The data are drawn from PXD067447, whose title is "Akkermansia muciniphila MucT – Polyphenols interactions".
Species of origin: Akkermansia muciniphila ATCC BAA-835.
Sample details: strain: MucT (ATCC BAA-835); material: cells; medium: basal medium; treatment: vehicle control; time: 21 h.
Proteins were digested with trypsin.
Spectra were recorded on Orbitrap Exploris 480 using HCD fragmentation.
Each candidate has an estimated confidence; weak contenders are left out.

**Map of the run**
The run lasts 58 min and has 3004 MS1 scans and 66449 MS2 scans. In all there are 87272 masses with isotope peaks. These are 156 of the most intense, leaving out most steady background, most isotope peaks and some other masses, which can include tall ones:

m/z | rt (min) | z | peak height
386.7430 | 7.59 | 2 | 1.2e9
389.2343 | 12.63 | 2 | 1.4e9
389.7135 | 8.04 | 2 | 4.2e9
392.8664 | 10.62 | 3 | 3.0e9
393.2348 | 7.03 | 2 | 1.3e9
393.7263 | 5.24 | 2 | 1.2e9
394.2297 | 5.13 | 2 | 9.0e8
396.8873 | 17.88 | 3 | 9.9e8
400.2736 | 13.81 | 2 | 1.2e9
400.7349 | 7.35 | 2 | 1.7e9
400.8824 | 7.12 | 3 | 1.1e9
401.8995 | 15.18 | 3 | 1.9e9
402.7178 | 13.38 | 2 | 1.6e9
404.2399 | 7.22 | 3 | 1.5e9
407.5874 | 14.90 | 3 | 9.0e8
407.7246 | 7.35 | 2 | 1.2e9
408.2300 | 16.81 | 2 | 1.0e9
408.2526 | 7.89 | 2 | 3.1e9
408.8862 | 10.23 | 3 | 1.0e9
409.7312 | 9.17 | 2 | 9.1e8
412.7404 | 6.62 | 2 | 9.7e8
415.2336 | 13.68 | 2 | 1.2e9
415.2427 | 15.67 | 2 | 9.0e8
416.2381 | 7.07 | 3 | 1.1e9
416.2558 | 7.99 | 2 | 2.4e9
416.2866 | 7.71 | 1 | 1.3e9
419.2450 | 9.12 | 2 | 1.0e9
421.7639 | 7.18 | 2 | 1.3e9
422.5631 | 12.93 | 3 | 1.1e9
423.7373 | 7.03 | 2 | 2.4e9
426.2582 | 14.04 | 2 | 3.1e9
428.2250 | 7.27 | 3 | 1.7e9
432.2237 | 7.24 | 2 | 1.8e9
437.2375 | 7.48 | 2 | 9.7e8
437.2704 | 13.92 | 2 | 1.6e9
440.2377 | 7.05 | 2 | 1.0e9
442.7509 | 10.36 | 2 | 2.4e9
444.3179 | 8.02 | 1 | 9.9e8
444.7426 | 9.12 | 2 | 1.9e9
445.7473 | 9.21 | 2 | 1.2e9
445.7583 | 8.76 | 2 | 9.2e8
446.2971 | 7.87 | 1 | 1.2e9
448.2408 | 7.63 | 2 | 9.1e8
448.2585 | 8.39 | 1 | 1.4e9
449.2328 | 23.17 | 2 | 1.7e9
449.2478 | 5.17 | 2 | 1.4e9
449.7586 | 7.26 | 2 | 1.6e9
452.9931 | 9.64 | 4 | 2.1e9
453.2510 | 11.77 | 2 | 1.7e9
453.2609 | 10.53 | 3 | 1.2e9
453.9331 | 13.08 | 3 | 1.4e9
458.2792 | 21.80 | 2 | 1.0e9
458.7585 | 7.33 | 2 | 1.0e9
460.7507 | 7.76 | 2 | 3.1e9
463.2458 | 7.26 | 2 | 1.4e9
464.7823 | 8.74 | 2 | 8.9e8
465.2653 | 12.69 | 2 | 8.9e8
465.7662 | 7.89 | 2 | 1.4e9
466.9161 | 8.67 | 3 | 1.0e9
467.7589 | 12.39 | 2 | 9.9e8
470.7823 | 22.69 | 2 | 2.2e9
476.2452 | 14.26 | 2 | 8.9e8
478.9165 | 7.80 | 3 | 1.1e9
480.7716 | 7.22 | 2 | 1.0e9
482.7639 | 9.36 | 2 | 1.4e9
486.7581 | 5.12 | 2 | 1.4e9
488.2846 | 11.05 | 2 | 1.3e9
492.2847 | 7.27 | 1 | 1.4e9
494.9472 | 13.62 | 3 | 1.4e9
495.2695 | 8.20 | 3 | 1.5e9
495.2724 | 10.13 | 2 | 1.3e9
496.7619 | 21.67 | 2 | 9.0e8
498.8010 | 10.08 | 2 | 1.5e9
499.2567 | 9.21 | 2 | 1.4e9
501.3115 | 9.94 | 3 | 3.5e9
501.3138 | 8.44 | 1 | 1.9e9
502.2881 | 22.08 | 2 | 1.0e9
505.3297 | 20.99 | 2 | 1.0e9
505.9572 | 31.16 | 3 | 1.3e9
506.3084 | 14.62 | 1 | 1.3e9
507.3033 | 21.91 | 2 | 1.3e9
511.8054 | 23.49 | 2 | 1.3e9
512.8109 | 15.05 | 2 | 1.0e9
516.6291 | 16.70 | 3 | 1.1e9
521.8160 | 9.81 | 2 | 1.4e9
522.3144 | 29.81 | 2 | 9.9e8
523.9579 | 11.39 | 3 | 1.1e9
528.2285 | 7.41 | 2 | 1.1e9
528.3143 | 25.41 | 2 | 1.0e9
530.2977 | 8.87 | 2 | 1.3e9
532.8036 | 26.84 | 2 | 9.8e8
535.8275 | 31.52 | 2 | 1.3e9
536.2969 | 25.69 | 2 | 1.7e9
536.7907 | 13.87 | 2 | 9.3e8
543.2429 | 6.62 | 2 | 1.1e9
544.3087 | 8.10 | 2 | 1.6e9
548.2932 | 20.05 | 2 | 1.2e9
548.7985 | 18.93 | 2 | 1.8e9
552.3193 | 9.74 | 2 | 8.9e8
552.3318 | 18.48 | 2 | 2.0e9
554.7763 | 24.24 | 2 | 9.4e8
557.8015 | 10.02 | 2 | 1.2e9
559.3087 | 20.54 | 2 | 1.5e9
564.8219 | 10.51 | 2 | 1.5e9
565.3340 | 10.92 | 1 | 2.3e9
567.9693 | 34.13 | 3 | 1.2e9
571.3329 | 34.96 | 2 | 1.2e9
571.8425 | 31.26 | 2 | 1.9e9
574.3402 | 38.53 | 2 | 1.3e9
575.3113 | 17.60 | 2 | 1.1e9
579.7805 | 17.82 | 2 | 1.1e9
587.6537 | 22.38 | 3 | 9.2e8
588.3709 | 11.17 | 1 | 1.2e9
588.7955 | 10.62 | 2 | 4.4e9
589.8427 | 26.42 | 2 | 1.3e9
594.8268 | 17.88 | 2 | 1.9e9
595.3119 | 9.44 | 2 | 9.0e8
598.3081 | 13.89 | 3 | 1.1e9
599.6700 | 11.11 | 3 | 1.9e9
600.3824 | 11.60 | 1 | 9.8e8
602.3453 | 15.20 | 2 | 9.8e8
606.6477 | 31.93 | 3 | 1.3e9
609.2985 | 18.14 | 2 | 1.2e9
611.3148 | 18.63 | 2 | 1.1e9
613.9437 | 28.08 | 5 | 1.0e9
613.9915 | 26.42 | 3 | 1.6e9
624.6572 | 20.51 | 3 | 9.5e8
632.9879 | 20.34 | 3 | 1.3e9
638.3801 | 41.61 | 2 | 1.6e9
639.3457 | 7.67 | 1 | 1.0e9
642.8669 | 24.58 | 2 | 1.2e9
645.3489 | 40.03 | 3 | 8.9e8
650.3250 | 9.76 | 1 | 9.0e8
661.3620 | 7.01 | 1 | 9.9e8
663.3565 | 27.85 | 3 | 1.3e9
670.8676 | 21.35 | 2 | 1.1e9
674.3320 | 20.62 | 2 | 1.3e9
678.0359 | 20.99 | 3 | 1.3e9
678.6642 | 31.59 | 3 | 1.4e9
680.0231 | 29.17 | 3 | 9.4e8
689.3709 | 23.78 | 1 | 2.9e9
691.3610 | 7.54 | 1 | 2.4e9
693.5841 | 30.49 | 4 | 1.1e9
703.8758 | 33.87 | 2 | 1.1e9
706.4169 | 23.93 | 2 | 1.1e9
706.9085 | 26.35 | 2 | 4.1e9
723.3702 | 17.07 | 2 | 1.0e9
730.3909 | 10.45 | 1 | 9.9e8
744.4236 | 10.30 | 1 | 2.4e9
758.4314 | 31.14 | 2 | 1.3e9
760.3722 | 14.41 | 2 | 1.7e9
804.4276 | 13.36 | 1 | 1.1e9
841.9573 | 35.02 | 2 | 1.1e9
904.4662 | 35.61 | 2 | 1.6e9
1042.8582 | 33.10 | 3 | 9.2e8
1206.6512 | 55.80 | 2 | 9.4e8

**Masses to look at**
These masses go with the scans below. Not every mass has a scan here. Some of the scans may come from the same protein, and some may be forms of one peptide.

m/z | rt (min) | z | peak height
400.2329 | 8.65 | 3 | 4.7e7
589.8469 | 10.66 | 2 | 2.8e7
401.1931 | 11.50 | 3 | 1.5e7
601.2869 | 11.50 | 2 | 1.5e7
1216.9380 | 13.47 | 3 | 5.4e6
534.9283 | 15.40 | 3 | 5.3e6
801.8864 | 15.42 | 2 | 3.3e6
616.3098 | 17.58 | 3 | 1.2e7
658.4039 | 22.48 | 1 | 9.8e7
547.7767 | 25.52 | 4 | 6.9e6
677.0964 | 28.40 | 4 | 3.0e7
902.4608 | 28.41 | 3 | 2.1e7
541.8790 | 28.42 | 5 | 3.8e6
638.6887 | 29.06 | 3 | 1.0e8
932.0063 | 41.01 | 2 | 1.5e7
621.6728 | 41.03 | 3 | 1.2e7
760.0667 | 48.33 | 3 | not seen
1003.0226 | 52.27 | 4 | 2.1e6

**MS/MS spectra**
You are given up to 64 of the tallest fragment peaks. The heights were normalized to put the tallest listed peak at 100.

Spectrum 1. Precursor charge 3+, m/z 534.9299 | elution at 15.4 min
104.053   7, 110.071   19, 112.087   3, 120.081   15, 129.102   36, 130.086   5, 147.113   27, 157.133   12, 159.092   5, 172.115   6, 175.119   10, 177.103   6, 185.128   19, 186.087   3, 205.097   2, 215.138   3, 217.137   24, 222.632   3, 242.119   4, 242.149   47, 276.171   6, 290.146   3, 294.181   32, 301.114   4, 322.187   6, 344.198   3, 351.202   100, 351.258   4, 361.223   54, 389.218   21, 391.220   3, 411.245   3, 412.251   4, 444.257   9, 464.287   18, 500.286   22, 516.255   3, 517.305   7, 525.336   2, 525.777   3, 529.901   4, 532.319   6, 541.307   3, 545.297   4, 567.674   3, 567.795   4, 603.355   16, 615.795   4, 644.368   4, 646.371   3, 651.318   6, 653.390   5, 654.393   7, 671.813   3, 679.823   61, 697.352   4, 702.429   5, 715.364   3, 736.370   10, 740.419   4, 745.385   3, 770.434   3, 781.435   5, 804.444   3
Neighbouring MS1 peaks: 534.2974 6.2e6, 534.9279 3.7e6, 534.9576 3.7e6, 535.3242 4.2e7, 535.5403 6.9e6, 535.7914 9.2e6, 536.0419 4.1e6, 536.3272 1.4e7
Top candidate: MIGANANAIDRGEDR
Match confidence: 90%
Protein: Carbamoyl phosphate synthase large chain (carB, B2URJ1)
Annotation:
| m/z | ion |
|---|---|
| 104.05 | immonium M |
| 112.09 | immonium R-17 |
| 175.12 | y1 |
| 217.14 | a2 |
| 290.15 | y2 |
| 615.80 | y11(2+) |
| 651.32 | y12(2+) |
| 679.82 | y13(2+) |
| 736.37 | y14(2+) |
Another precursor seems to contribute: EIKTQDWVATQKR, 3+, precursor 534.96. Ions: y4 532.32, y5 603.36, y6 702.43, b6 715.36

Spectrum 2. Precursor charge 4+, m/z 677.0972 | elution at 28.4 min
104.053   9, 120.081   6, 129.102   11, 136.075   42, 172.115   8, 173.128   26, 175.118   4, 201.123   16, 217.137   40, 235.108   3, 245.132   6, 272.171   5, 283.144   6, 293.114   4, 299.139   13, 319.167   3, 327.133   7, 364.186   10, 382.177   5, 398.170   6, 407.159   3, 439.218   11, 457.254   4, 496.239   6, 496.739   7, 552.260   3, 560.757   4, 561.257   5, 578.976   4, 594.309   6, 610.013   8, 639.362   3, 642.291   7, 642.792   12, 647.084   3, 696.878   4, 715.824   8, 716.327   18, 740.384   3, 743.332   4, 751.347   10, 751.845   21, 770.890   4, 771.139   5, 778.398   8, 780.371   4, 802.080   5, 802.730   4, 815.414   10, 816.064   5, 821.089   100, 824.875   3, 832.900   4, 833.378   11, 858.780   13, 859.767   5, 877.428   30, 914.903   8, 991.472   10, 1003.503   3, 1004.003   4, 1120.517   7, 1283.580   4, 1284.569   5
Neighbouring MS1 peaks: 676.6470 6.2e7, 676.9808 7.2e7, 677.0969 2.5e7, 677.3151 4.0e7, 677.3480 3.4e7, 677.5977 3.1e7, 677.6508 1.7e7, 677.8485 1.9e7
Top candidate: MIGANANAIDRGEDRNLFKEAMLR
Match confidence: 90%
Protein: Carbamoyl phosphate synthase large chain (carB, B2URJ1)
Annotation:
| m/z | ion |
|---|---|
| 104.05 | immonium M |
| 120.08 | immonium F |
| 175.12 | y1 |
| 217.14 | a2 |
| 245.13 | b2 |
| 578.98 | y14(3+) |
| 639.36 | y10(2+) |
| 696.88 | y11(2+) |
| 740.38 | y19(3+) |
| 778.40 | y20(3+) |
| 802.08 | y21(3+) |
| 821.09 | y22(3+) |
| 858.78 | y23(3+) |
Another precursor seems to contribute: SLYYAFYENPGEHNAPR, 3+, precursor 676.65. Ions: b2 201.12, y2 272.17, b3 364.19, y4 457.25, y5 594.31, y7 780.37, y8 877.43, y9 991.47, y10 1120.52, y11 1283.58

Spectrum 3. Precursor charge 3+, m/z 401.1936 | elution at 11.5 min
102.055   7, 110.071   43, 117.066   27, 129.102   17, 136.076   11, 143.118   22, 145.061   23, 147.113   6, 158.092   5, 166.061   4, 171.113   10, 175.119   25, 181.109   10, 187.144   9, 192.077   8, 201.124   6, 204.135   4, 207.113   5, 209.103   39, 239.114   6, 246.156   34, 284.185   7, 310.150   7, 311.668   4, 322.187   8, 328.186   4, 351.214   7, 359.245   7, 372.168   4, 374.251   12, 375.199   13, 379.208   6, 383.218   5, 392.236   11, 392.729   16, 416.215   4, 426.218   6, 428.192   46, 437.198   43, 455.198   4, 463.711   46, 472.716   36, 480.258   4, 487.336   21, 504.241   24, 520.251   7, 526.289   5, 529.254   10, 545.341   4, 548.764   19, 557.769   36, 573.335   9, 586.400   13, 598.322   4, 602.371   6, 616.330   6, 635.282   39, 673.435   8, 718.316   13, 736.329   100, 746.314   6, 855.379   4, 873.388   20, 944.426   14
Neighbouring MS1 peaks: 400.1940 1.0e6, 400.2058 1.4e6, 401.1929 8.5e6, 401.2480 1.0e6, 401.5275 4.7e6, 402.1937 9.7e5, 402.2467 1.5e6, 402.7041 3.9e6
Top candidate: SGIAHTMEEAR
Match confidence: 99%
Protein: Carbamoyl phosphate synthase large chain (carB, B2URJ1)
Annotation:
| m/z | ion |
|---|---|
| 102.06 | immonium E |
| 110.07 | immonium H |
| 117.07 | a2 |
| 143.12 | int(GI-28) |
| 145.06 | b2 |
| 158.09 | y1-17 |
| 171.11 | int(GI) |
| 175.12 | y1 |
| 181.11 | int(AH-28) |
| 209.10 | int(AH) |
| 239.11 | int(HT) |
| 246.16 | y2 |
| 310.15 | int(AHT) |
| 322.19 | int(IAH) |
| 375.20 | y3 |
| 379.21 | int(GIAH) |
| 428.19 | y7-18(2+) |
| 437.20 | y7(2+) |
| 463.71 | y8-18(2+) |
| 472.72 | y8(2+) |
| 504.24 | y4 |
| 520.25 | y9-18(2+) |
| 529.25 | y9(2+) |
| 548.76 | y10-18(2+) |
| 557.77 | y10(2+) |
| 635.28 | y5 |
| 718.32 | y6-18 |
| 736.33 | y6 |
| 855.38 | y7-18 |
| 873.39 | y7 |
| 944.43 | y8 |

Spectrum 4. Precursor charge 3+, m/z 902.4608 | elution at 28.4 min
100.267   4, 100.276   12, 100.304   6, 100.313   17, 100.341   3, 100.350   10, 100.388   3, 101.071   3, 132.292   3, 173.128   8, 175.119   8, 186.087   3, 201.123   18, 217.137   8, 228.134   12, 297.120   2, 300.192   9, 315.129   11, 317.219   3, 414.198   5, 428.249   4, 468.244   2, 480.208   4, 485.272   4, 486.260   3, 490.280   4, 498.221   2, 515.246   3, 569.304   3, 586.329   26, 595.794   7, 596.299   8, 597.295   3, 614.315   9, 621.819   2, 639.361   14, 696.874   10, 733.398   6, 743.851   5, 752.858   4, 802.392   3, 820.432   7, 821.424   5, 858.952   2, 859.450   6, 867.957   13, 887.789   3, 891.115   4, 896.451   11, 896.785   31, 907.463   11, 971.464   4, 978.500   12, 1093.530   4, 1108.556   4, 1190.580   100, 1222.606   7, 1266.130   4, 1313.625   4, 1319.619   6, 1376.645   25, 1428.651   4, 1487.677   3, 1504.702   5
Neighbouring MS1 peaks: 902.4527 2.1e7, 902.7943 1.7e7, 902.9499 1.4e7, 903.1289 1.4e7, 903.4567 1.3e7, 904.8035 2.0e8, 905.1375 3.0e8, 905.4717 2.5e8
The same neutral mass as scan 2, at another charge and at about the same time. Recurring here: that scan's y1, y10(2+) and y11(2+).
Top candidate: MIGANANAIDRGEDRNLFKEAMLR
Match confidence: 60%
Protein: Carbamoyl phosphate synthase large chain (carB, B2URJ1), if the peptide is right
Annotation:
| m/z | ion |
|---|---|
| 175.12 | y1 |
| 217.14 | a2 |
| 414.20 | int(NAID) |
| 490.28 | y4 |
| 639.36 | y10(2+) |
| 696.87 | y11(2+) |
| 858.95 | y14-18(2+) |
| 859.45 | y14-17(2+) |
| 867.96 | y14(2+) |
| 896.45 | precursor-18(3+) |
| 896.79 | precursor-17(3+) |
| 971.46 | b10 |
| 1108.56 | b20(2+) |
| 1222.61 | y22-17(2+) |
| 1266.13 | b23(2+) |
| 1313.63 | b13 |
| 1428.65 | b14 |
Another precursor seems to contribute: SLVQGEPDASSFPSGGLR, 2+, precursor 902.45. Ions: b2 201.12, b3 300.19, b4 428.25, b5 485.27, y6 586.33, b6 614.32, y7 733.40, y8 820.43, y9 907.46, y10 978.50, y11 1093.53, y12 1190.58, y13 1319.62, y14 1376.65, y15 1504.70

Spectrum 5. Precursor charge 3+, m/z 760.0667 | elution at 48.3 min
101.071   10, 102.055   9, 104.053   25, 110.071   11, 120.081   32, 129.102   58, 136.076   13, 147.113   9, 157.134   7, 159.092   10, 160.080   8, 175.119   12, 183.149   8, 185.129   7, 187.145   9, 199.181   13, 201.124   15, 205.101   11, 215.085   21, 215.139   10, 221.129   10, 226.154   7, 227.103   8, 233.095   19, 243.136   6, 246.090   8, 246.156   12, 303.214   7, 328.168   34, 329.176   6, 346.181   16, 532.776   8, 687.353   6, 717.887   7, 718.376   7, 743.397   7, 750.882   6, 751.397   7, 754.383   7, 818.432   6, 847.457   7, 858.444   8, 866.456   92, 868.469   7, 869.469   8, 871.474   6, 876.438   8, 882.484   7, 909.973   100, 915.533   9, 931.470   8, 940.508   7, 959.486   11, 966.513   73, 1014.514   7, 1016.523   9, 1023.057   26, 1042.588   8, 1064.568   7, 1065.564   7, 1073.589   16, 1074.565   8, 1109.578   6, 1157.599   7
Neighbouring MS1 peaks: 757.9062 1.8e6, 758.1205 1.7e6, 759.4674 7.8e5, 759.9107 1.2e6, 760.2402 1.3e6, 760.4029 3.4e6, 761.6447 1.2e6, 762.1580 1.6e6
Top candidate: MTIISPSLLAADFSRIGEEAR with an M+1 precursor
Match confidence: 90%
Protein: Ribulose-phosphate 3-epimerase (rpe, B2UM28)
Annotation:
| m/z | ion |
|---|---|
| 102.06 | immonium E |
| 104.05 | immonium M |
| 120.08 | immonium F |
| 157.13 | int(LA-28) |
| 175.12 | y1 |
| 185.13 | int(LA) |
| 187.15 | int(TI-28) |
| 201.12 | int(IS) |
| 205.10 | a2 |
| 215.09 | b2-18 |
| 215.14 | int(TI) |
| 233.10 | b2 |
| 246.16 | y2 |
| 328.17 | b3-18 |
| 346.18 | b3 |
| 532.78 | y9(2+) |
| 866.46 | y16(2+) |
| 909.97 | y17(2+) |
| 966.51 | y18(2+) |
| 1016.52 | b19(2+) |
| 1023.06 | y19(2+) |
| 1073.59 | y20(2+) |

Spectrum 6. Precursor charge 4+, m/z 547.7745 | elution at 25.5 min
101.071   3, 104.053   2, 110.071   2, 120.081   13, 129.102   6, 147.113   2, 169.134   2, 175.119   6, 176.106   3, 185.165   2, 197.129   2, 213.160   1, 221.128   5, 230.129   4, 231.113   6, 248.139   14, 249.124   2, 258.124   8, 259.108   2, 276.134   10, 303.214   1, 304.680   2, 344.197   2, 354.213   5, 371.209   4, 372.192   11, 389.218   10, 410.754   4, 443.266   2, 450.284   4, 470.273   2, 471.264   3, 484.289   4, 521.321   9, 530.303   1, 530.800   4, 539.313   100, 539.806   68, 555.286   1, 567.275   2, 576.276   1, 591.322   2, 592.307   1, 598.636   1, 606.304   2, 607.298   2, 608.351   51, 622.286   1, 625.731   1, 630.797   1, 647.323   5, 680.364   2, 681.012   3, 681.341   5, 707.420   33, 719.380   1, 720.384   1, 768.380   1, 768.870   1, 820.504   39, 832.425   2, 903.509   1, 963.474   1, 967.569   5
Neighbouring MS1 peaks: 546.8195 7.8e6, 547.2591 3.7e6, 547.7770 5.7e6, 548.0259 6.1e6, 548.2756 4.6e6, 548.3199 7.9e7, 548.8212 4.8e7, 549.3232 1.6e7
Top candidate: FTFEKFKQADEHLTTSMK
Match confidence: 90%
Protein: Carbamoyl phosphate synthase large chain (carB, B2URJ1)
Annotation:
| m/z | ion |
|---|---|
| 101.07 | immonium Q |
| 104.05 | immonium M |
| 110.07 | immonium H |
| 120.08 | immonium F |
| 129.10 | y1-18 |
| 147.11 | y1 |
| 221.13 | a2 |
| 231.11 | b2-18 |
| 249.12 | b2 |
| 555.29 | y14(3+) |
| 567.28 | y5 |
| 622.29 | y11-17(2+) |
| 630.80 | y11(2+) |
| 647.32 | y16(3+) |
| 680.36 | y6 |
| 681.01 | y17(3+) |
| 681.34 | y17(3+) M+1 |
| 768.38 | y13(2+) |
| 832.43 | y14(2+) |
Another precursor seems to contribute: QFLVSAFKR, 2+, precursor 548.32. Ions: y1 175.12, b2 276.13, y2 303.21, b3 389.22, y3 450.28, y4 521.32, y5 608.35, y6 707.42, y7 820.50, y8 967.57

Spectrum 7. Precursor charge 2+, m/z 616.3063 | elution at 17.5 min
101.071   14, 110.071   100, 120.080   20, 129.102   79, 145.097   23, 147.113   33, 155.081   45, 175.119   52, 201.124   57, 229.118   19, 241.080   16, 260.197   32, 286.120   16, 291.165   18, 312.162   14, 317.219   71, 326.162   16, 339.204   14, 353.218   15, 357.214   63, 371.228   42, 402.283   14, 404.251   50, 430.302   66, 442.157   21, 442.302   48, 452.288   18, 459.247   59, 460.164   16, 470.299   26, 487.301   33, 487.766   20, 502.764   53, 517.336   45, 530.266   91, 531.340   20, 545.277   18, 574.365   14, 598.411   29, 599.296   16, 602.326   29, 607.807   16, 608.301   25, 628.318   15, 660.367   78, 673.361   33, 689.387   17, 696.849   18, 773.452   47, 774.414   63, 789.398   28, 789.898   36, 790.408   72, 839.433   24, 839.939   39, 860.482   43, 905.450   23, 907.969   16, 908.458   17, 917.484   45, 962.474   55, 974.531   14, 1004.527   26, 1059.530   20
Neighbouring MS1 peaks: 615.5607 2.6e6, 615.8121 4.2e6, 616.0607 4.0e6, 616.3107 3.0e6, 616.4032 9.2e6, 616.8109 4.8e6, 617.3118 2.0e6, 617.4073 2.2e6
Top candidate: TAPGMTADGIAAR
Match confidence: 99%
Protein: Transporter, hydrophobe/amphiphile efflux-1 (HAE1) family (Amuc_0220, B2UMB4)
Annotation:
| m/z | ion |
|---|---|
| 145.10 | a2 |
| 155.08 | b2-18 |
| 175.12 | y1 |
| 286.12 | int(PGM) |
| 487.30 | y5 |
| 530.27 | y11(2+) |
| 602.33 | y6 |
| 673.36 | y7 |
| 774.41 | y8 |
| 905.45 | y9 |
| 962.47 | y10 |
| 1059.53 | y11 |

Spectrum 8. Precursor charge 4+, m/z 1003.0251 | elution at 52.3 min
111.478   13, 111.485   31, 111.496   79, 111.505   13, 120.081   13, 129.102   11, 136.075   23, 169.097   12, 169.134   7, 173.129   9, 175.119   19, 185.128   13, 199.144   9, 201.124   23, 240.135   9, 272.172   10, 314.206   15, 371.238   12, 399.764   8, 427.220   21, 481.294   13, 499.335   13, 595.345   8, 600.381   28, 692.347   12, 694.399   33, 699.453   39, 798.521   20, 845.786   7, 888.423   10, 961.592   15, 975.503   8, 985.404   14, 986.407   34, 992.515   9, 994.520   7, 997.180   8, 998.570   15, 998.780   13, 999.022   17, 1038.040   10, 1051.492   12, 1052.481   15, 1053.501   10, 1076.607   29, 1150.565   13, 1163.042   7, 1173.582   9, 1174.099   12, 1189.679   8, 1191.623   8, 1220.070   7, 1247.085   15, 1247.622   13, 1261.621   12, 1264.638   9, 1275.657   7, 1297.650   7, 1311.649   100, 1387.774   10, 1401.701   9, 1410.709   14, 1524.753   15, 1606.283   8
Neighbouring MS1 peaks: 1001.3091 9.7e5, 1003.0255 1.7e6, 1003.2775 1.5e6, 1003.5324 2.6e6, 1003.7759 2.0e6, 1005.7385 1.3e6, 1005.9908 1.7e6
Top candidate: LAIGYTLDELRNDITRETPACFEPTIDYVVTKVPR
Match confidence: 90%
Protein: Carbamoyl phosphate synthase large chain (carB, B2URJ1)
Annotation:
| m/z | ion |
|---|---|
| 120.08 | immonium F |
| 136.08 | immonium Y |
| 169.10 | int(PA) |
| 173.13 | int(VT-28) |
| 175.12 | y1 |
| 185.13 | b2 |
| 199.14 | int(VV) |
| 201.12 | int(VT) |
| 272.17 | y2 |
| 371.24 | y3 |
| 399.76 | y7(2+) |
| 427.22 | int(PTID) |
| 481.29 | y8(2+) |
| 499.34 | y4 |
| 595.35 | y10(2+) |
| 600.38 | y5 |
| 694.40 | y12(2+) |
| 699.45 | y6 |
| 798.52 | y7 |
| 845.79 | y22(3+) |
| 961.59 | y8 |
| 998.78 | precursor-17(4+) |
| 1038.04 | b18(2+) |
| 1076.61 | y9 |
| 1173.58 | b21(2+) |
| 1189.68 | y10 |
| 1275.66 | y33(3+) |
| 1311.65 | b23(2+) |
| 1387.77 | y12 |
| 1401.70 | b25-18(2+) |
| 1410.71 | b25(2+) |
| 1524.75 | b27(2+) |
| 1606.28 | b28(2+) |

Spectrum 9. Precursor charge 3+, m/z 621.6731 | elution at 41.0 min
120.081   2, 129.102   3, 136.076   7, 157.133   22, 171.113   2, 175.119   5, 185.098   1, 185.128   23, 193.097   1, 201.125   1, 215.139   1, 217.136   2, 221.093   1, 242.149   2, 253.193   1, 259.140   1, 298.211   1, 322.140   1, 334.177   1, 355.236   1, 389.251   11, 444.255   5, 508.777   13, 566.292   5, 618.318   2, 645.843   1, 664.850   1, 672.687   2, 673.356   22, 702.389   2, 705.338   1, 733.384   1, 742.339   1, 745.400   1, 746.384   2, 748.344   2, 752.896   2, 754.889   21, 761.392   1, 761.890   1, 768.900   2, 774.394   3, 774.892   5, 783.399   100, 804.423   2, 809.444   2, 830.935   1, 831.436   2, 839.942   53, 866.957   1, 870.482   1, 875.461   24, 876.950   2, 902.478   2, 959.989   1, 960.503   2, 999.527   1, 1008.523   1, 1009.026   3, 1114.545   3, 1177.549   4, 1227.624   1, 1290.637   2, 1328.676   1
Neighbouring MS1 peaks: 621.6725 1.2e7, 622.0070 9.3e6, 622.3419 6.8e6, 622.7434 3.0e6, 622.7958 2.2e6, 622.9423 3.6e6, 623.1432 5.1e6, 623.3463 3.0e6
Top candidate: LAIGYTLDELRNDITR
Match confidence: 99%
Protein: Carbamoyl phosphate synthase large chain (carB, B2URJ1)
Annotation:
| m/z | ion |
|---|---|
| 136.08 | immonium Y |
| 157.13 | a2 |
| 171.11 | int(IG) |
| 175.12 | y1 |
| 185.13 | b2 |
| 193.10 | int(GY-28) |
| 215.14 | int(TL) |
| 221.09 | int(GY) |
| 242.15 | int(AIG) |
| 259.14 | y2-17 |
| 298.21 | b3 |
| 322.14 | int(GYT) |
| 334.18 | int(IGY) |
| 355.24 | b4 |
| 389.25 | y3 |
| 444.26 | y7(2+) |
| 508.78 | y8(2+) |
| 566.29 | y9(2+) |
| 618.32 | y5 |
| 673.36 | y11(2+) |
| 754.89 | y12(2+) |
| 774.39 | y13-18(2+) |
| 774.89 | y13-17(2+) |
| 783.40 | y13(2+) |
| 830.94 | y14-18(2+) |
| 831.44 | y14-18(2+) M+1 |
| 839.94 | y14(2+) |
| 870.48 | y7-17 |
| 875.46 | y15(2+) |
| 999.53 | y8-17 |
| 1114.55 | y9-17 |
| 1227.62 | y10-17 |
| 1328.68 | y11-17 |

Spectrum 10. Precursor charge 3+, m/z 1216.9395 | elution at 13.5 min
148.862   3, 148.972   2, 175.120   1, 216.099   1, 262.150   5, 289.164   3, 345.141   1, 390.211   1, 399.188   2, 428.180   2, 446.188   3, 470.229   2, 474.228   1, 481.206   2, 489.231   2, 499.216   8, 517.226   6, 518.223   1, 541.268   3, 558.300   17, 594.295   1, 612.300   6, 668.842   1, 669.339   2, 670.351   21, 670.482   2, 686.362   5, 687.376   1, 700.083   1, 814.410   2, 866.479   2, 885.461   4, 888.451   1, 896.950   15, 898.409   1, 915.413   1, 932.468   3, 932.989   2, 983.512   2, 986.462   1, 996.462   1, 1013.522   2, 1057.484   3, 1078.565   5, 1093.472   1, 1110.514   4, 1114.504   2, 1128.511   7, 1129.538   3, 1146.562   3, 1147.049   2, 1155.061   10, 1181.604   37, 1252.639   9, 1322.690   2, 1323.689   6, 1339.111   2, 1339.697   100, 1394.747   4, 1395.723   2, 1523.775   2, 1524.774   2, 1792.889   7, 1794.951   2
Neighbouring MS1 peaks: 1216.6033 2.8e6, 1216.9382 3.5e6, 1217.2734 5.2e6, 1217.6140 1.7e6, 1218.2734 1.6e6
Top candidate: no reliable match

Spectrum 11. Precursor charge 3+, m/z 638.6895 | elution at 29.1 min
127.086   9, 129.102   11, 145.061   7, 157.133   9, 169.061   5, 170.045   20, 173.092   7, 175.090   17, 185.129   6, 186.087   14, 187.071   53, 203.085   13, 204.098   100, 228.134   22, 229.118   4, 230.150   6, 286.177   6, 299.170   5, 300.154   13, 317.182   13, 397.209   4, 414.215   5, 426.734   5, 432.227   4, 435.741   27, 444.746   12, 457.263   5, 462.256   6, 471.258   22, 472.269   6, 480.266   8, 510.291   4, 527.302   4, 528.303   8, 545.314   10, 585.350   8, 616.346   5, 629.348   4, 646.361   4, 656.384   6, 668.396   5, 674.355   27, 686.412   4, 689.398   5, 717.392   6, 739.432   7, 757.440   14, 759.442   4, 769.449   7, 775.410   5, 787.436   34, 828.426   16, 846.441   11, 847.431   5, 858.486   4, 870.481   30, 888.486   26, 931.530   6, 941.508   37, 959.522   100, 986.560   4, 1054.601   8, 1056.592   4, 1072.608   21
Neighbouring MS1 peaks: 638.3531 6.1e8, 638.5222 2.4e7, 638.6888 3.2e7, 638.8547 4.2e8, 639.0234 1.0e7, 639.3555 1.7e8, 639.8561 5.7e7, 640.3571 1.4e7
Top candidate: NLFK[Acetyl]EAMLRIGLDVPR
Match confidence: 35%
Protein: Carbamoyl phosphate synthase large chain (carB, B2URJ1), if the peptide is right
Annotation:
| m/z | ion |
|---|---|
| 228.13 | b2 |
| 527.30 | b4-18 |
| 545.31 | b4 |
| 585.35 | y10(2+) |
| 646.36 | a5 |
| 656.38 | y6 |
| 674.36 | b5 |
| 769.45 | y7 |
| 870.48 | b15(2+) |
Another precursor seems to contribute: AMTKLEITAINA, 2+, precursor 638.35. Ions: b2 203.09, y2 204.10, y3 317.18, b4 432.23, b8 888.49, b9 959.52, b10 1072.61

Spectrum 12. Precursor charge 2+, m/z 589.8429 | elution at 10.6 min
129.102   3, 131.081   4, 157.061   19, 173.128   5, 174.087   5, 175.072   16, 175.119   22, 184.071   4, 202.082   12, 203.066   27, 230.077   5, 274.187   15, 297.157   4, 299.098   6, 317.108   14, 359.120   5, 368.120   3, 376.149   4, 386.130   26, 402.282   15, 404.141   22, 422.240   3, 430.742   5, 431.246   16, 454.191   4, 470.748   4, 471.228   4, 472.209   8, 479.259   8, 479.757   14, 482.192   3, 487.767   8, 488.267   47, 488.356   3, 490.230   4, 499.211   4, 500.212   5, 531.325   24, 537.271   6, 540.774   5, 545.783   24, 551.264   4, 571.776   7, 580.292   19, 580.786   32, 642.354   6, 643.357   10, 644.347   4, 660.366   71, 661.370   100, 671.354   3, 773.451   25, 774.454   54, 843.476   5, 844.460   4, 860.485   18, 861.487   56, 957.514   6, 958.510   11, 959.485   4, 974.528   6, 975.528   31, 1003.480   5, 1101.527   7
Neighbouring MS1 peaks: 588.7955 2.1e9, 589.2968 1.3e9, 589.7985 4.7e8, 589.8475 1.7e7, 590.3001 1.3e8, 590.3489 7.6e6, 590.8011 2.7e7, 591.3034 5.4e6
Top candidate: not identified
A peptide near this m/z would explain some peaks: SDNSIEEKVR, 2+, precursor 588.80. Ions: y1 175.12, b2 203.07, y2 274.19, b3 317.11, y3 402.28, b4 404.14, y4 531.33, y5 660.37, y6 773.45, y7 860.49, y8 974.53

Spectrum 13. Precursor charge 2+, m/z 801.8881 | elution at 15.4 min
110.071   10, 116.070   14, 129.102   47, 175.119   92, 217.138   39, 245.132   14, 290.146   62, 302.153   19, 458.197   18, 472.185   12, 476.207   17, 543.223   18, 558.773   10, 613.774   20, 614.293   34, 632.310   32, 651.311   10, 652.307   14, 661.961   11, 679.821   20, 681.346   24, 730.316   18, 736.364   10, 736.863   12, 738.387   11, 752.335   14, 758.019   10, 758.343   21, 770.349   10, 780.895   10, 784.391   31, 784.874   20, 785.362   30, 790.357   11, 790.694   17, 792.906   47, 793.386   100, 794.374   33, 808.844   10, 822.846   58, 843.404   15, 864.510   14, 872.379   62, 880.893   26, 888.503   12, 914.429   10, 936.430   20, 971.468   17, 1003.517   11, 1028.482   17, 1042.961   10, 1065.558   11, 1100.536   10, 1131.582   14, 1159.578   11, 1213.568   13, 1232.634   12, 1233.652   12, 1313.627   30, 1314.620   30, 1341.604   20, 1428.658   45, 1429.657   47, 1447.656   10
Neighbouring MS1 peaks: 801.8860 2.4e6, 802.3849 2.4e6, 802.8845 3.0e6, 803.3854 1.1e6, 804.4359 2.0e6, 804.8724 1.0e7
Same neutral mass as scan 1, in a different charge state and at about the same time. Shared peaks include scan 1's y1, y2, y12(2+), y13(2+) and y14(2+).
Top candidate: MIGANANAIDRGEDR
Match confidence: 99%
Protein: Carbamoyl phosphate synthase large chain (carB, B2URJ1)
Annotation:
| m/z | ion |
|---|---|
| 175.12 | y1 |
| 217.14 | a2 |
| 245.13 | b2 |
| 290.15 | y2 |
| 302.15 | b3 |
| 458.20 | y4-18 |
| 476.21 | y4 |
| 558.77 | y10(2+) |
| 614.29 | y5-18 |
| 632.31 | y5 |
| 651.31 | y12(2+) |
| 679.82 | y13(2+) |
| 730.32 | y6-17 |
| 736.36 | y14(2+) |
| 736.86 | y14(2+) M+1 |
| 843.40 | y7-17 |
| 914.43 | y8-17 |
| 971.47 | b10 |
| 1028.48 | y9-17 |
| 1213.57 | y11-17 |
| 1313.63 | b13 |
| 1314.62 | b13 M+1 |
| 1341.60 | y13-17 |
| 1428.66 | b14 |
| 1429.66 | b14 M+1 |

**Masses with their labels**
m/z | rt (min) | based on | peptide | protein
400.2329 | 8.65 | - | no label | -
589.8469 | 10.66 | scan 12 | no label | -
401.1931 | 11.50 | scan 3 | SGIAHTMEEAR | carB
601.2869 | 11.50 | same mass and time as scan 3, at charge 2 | SGIAHTMEEAR | carB
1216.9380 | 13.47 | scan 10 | no label | -
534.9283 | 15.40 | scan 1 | MIGANANAIDRGEDR | carB
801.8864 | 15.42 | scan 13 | MIGANANAIDRGEDR | carB
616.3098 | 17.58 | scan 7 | TAPGMTADGIAAR | Transporter, hydrophobe/amphiphile efflux-1 (HAE1) family (B2UMB4)
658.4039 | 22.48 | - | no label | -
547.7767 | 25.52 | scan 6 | FTFEKFKQADEHLTTSMK | carB
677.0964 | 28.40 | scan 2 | MIGANANAIDRGEDRNLFKEAMLR | carB
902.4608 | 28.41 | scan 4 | MIGANANAIDRGEDRNLFKEAMLR (uncertain) | carB, if the peptide is right
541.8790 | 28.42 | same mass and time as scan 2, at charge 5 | MIGANANAIDRGEDRNLFKEAMLR | carB
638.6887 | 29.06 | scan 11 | NLFK[Acetyl]EAMLRIGLDVPR (only a guess) | carB, if the peptide is right
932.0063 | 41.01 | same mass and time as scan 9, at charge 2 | LAIGYTLDELRNDITR | carB
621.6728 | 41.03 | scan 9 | LAIGYTLDELRNDITR | carB
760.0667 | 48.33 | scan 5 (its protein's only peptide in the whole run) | MTIISPSLLAADFSRIGEEAR with an M+1 precursor | rpe (rests on one peptide)
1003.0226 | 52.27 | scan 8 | LAIGYTLDELRNDITRETPACFEPTIDYVVTKVPR | carB

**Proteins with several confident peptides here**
- Scans 1, 2, 3, 6, 8, 9 and 13: 6 peptides of Carbamoyl phosphate synthase large chain (carB, B2URJ1). These scans cover residues 115-138, 146-156 and 327-379 of its 1067 residues. Scans 4 and 11 may belong here too.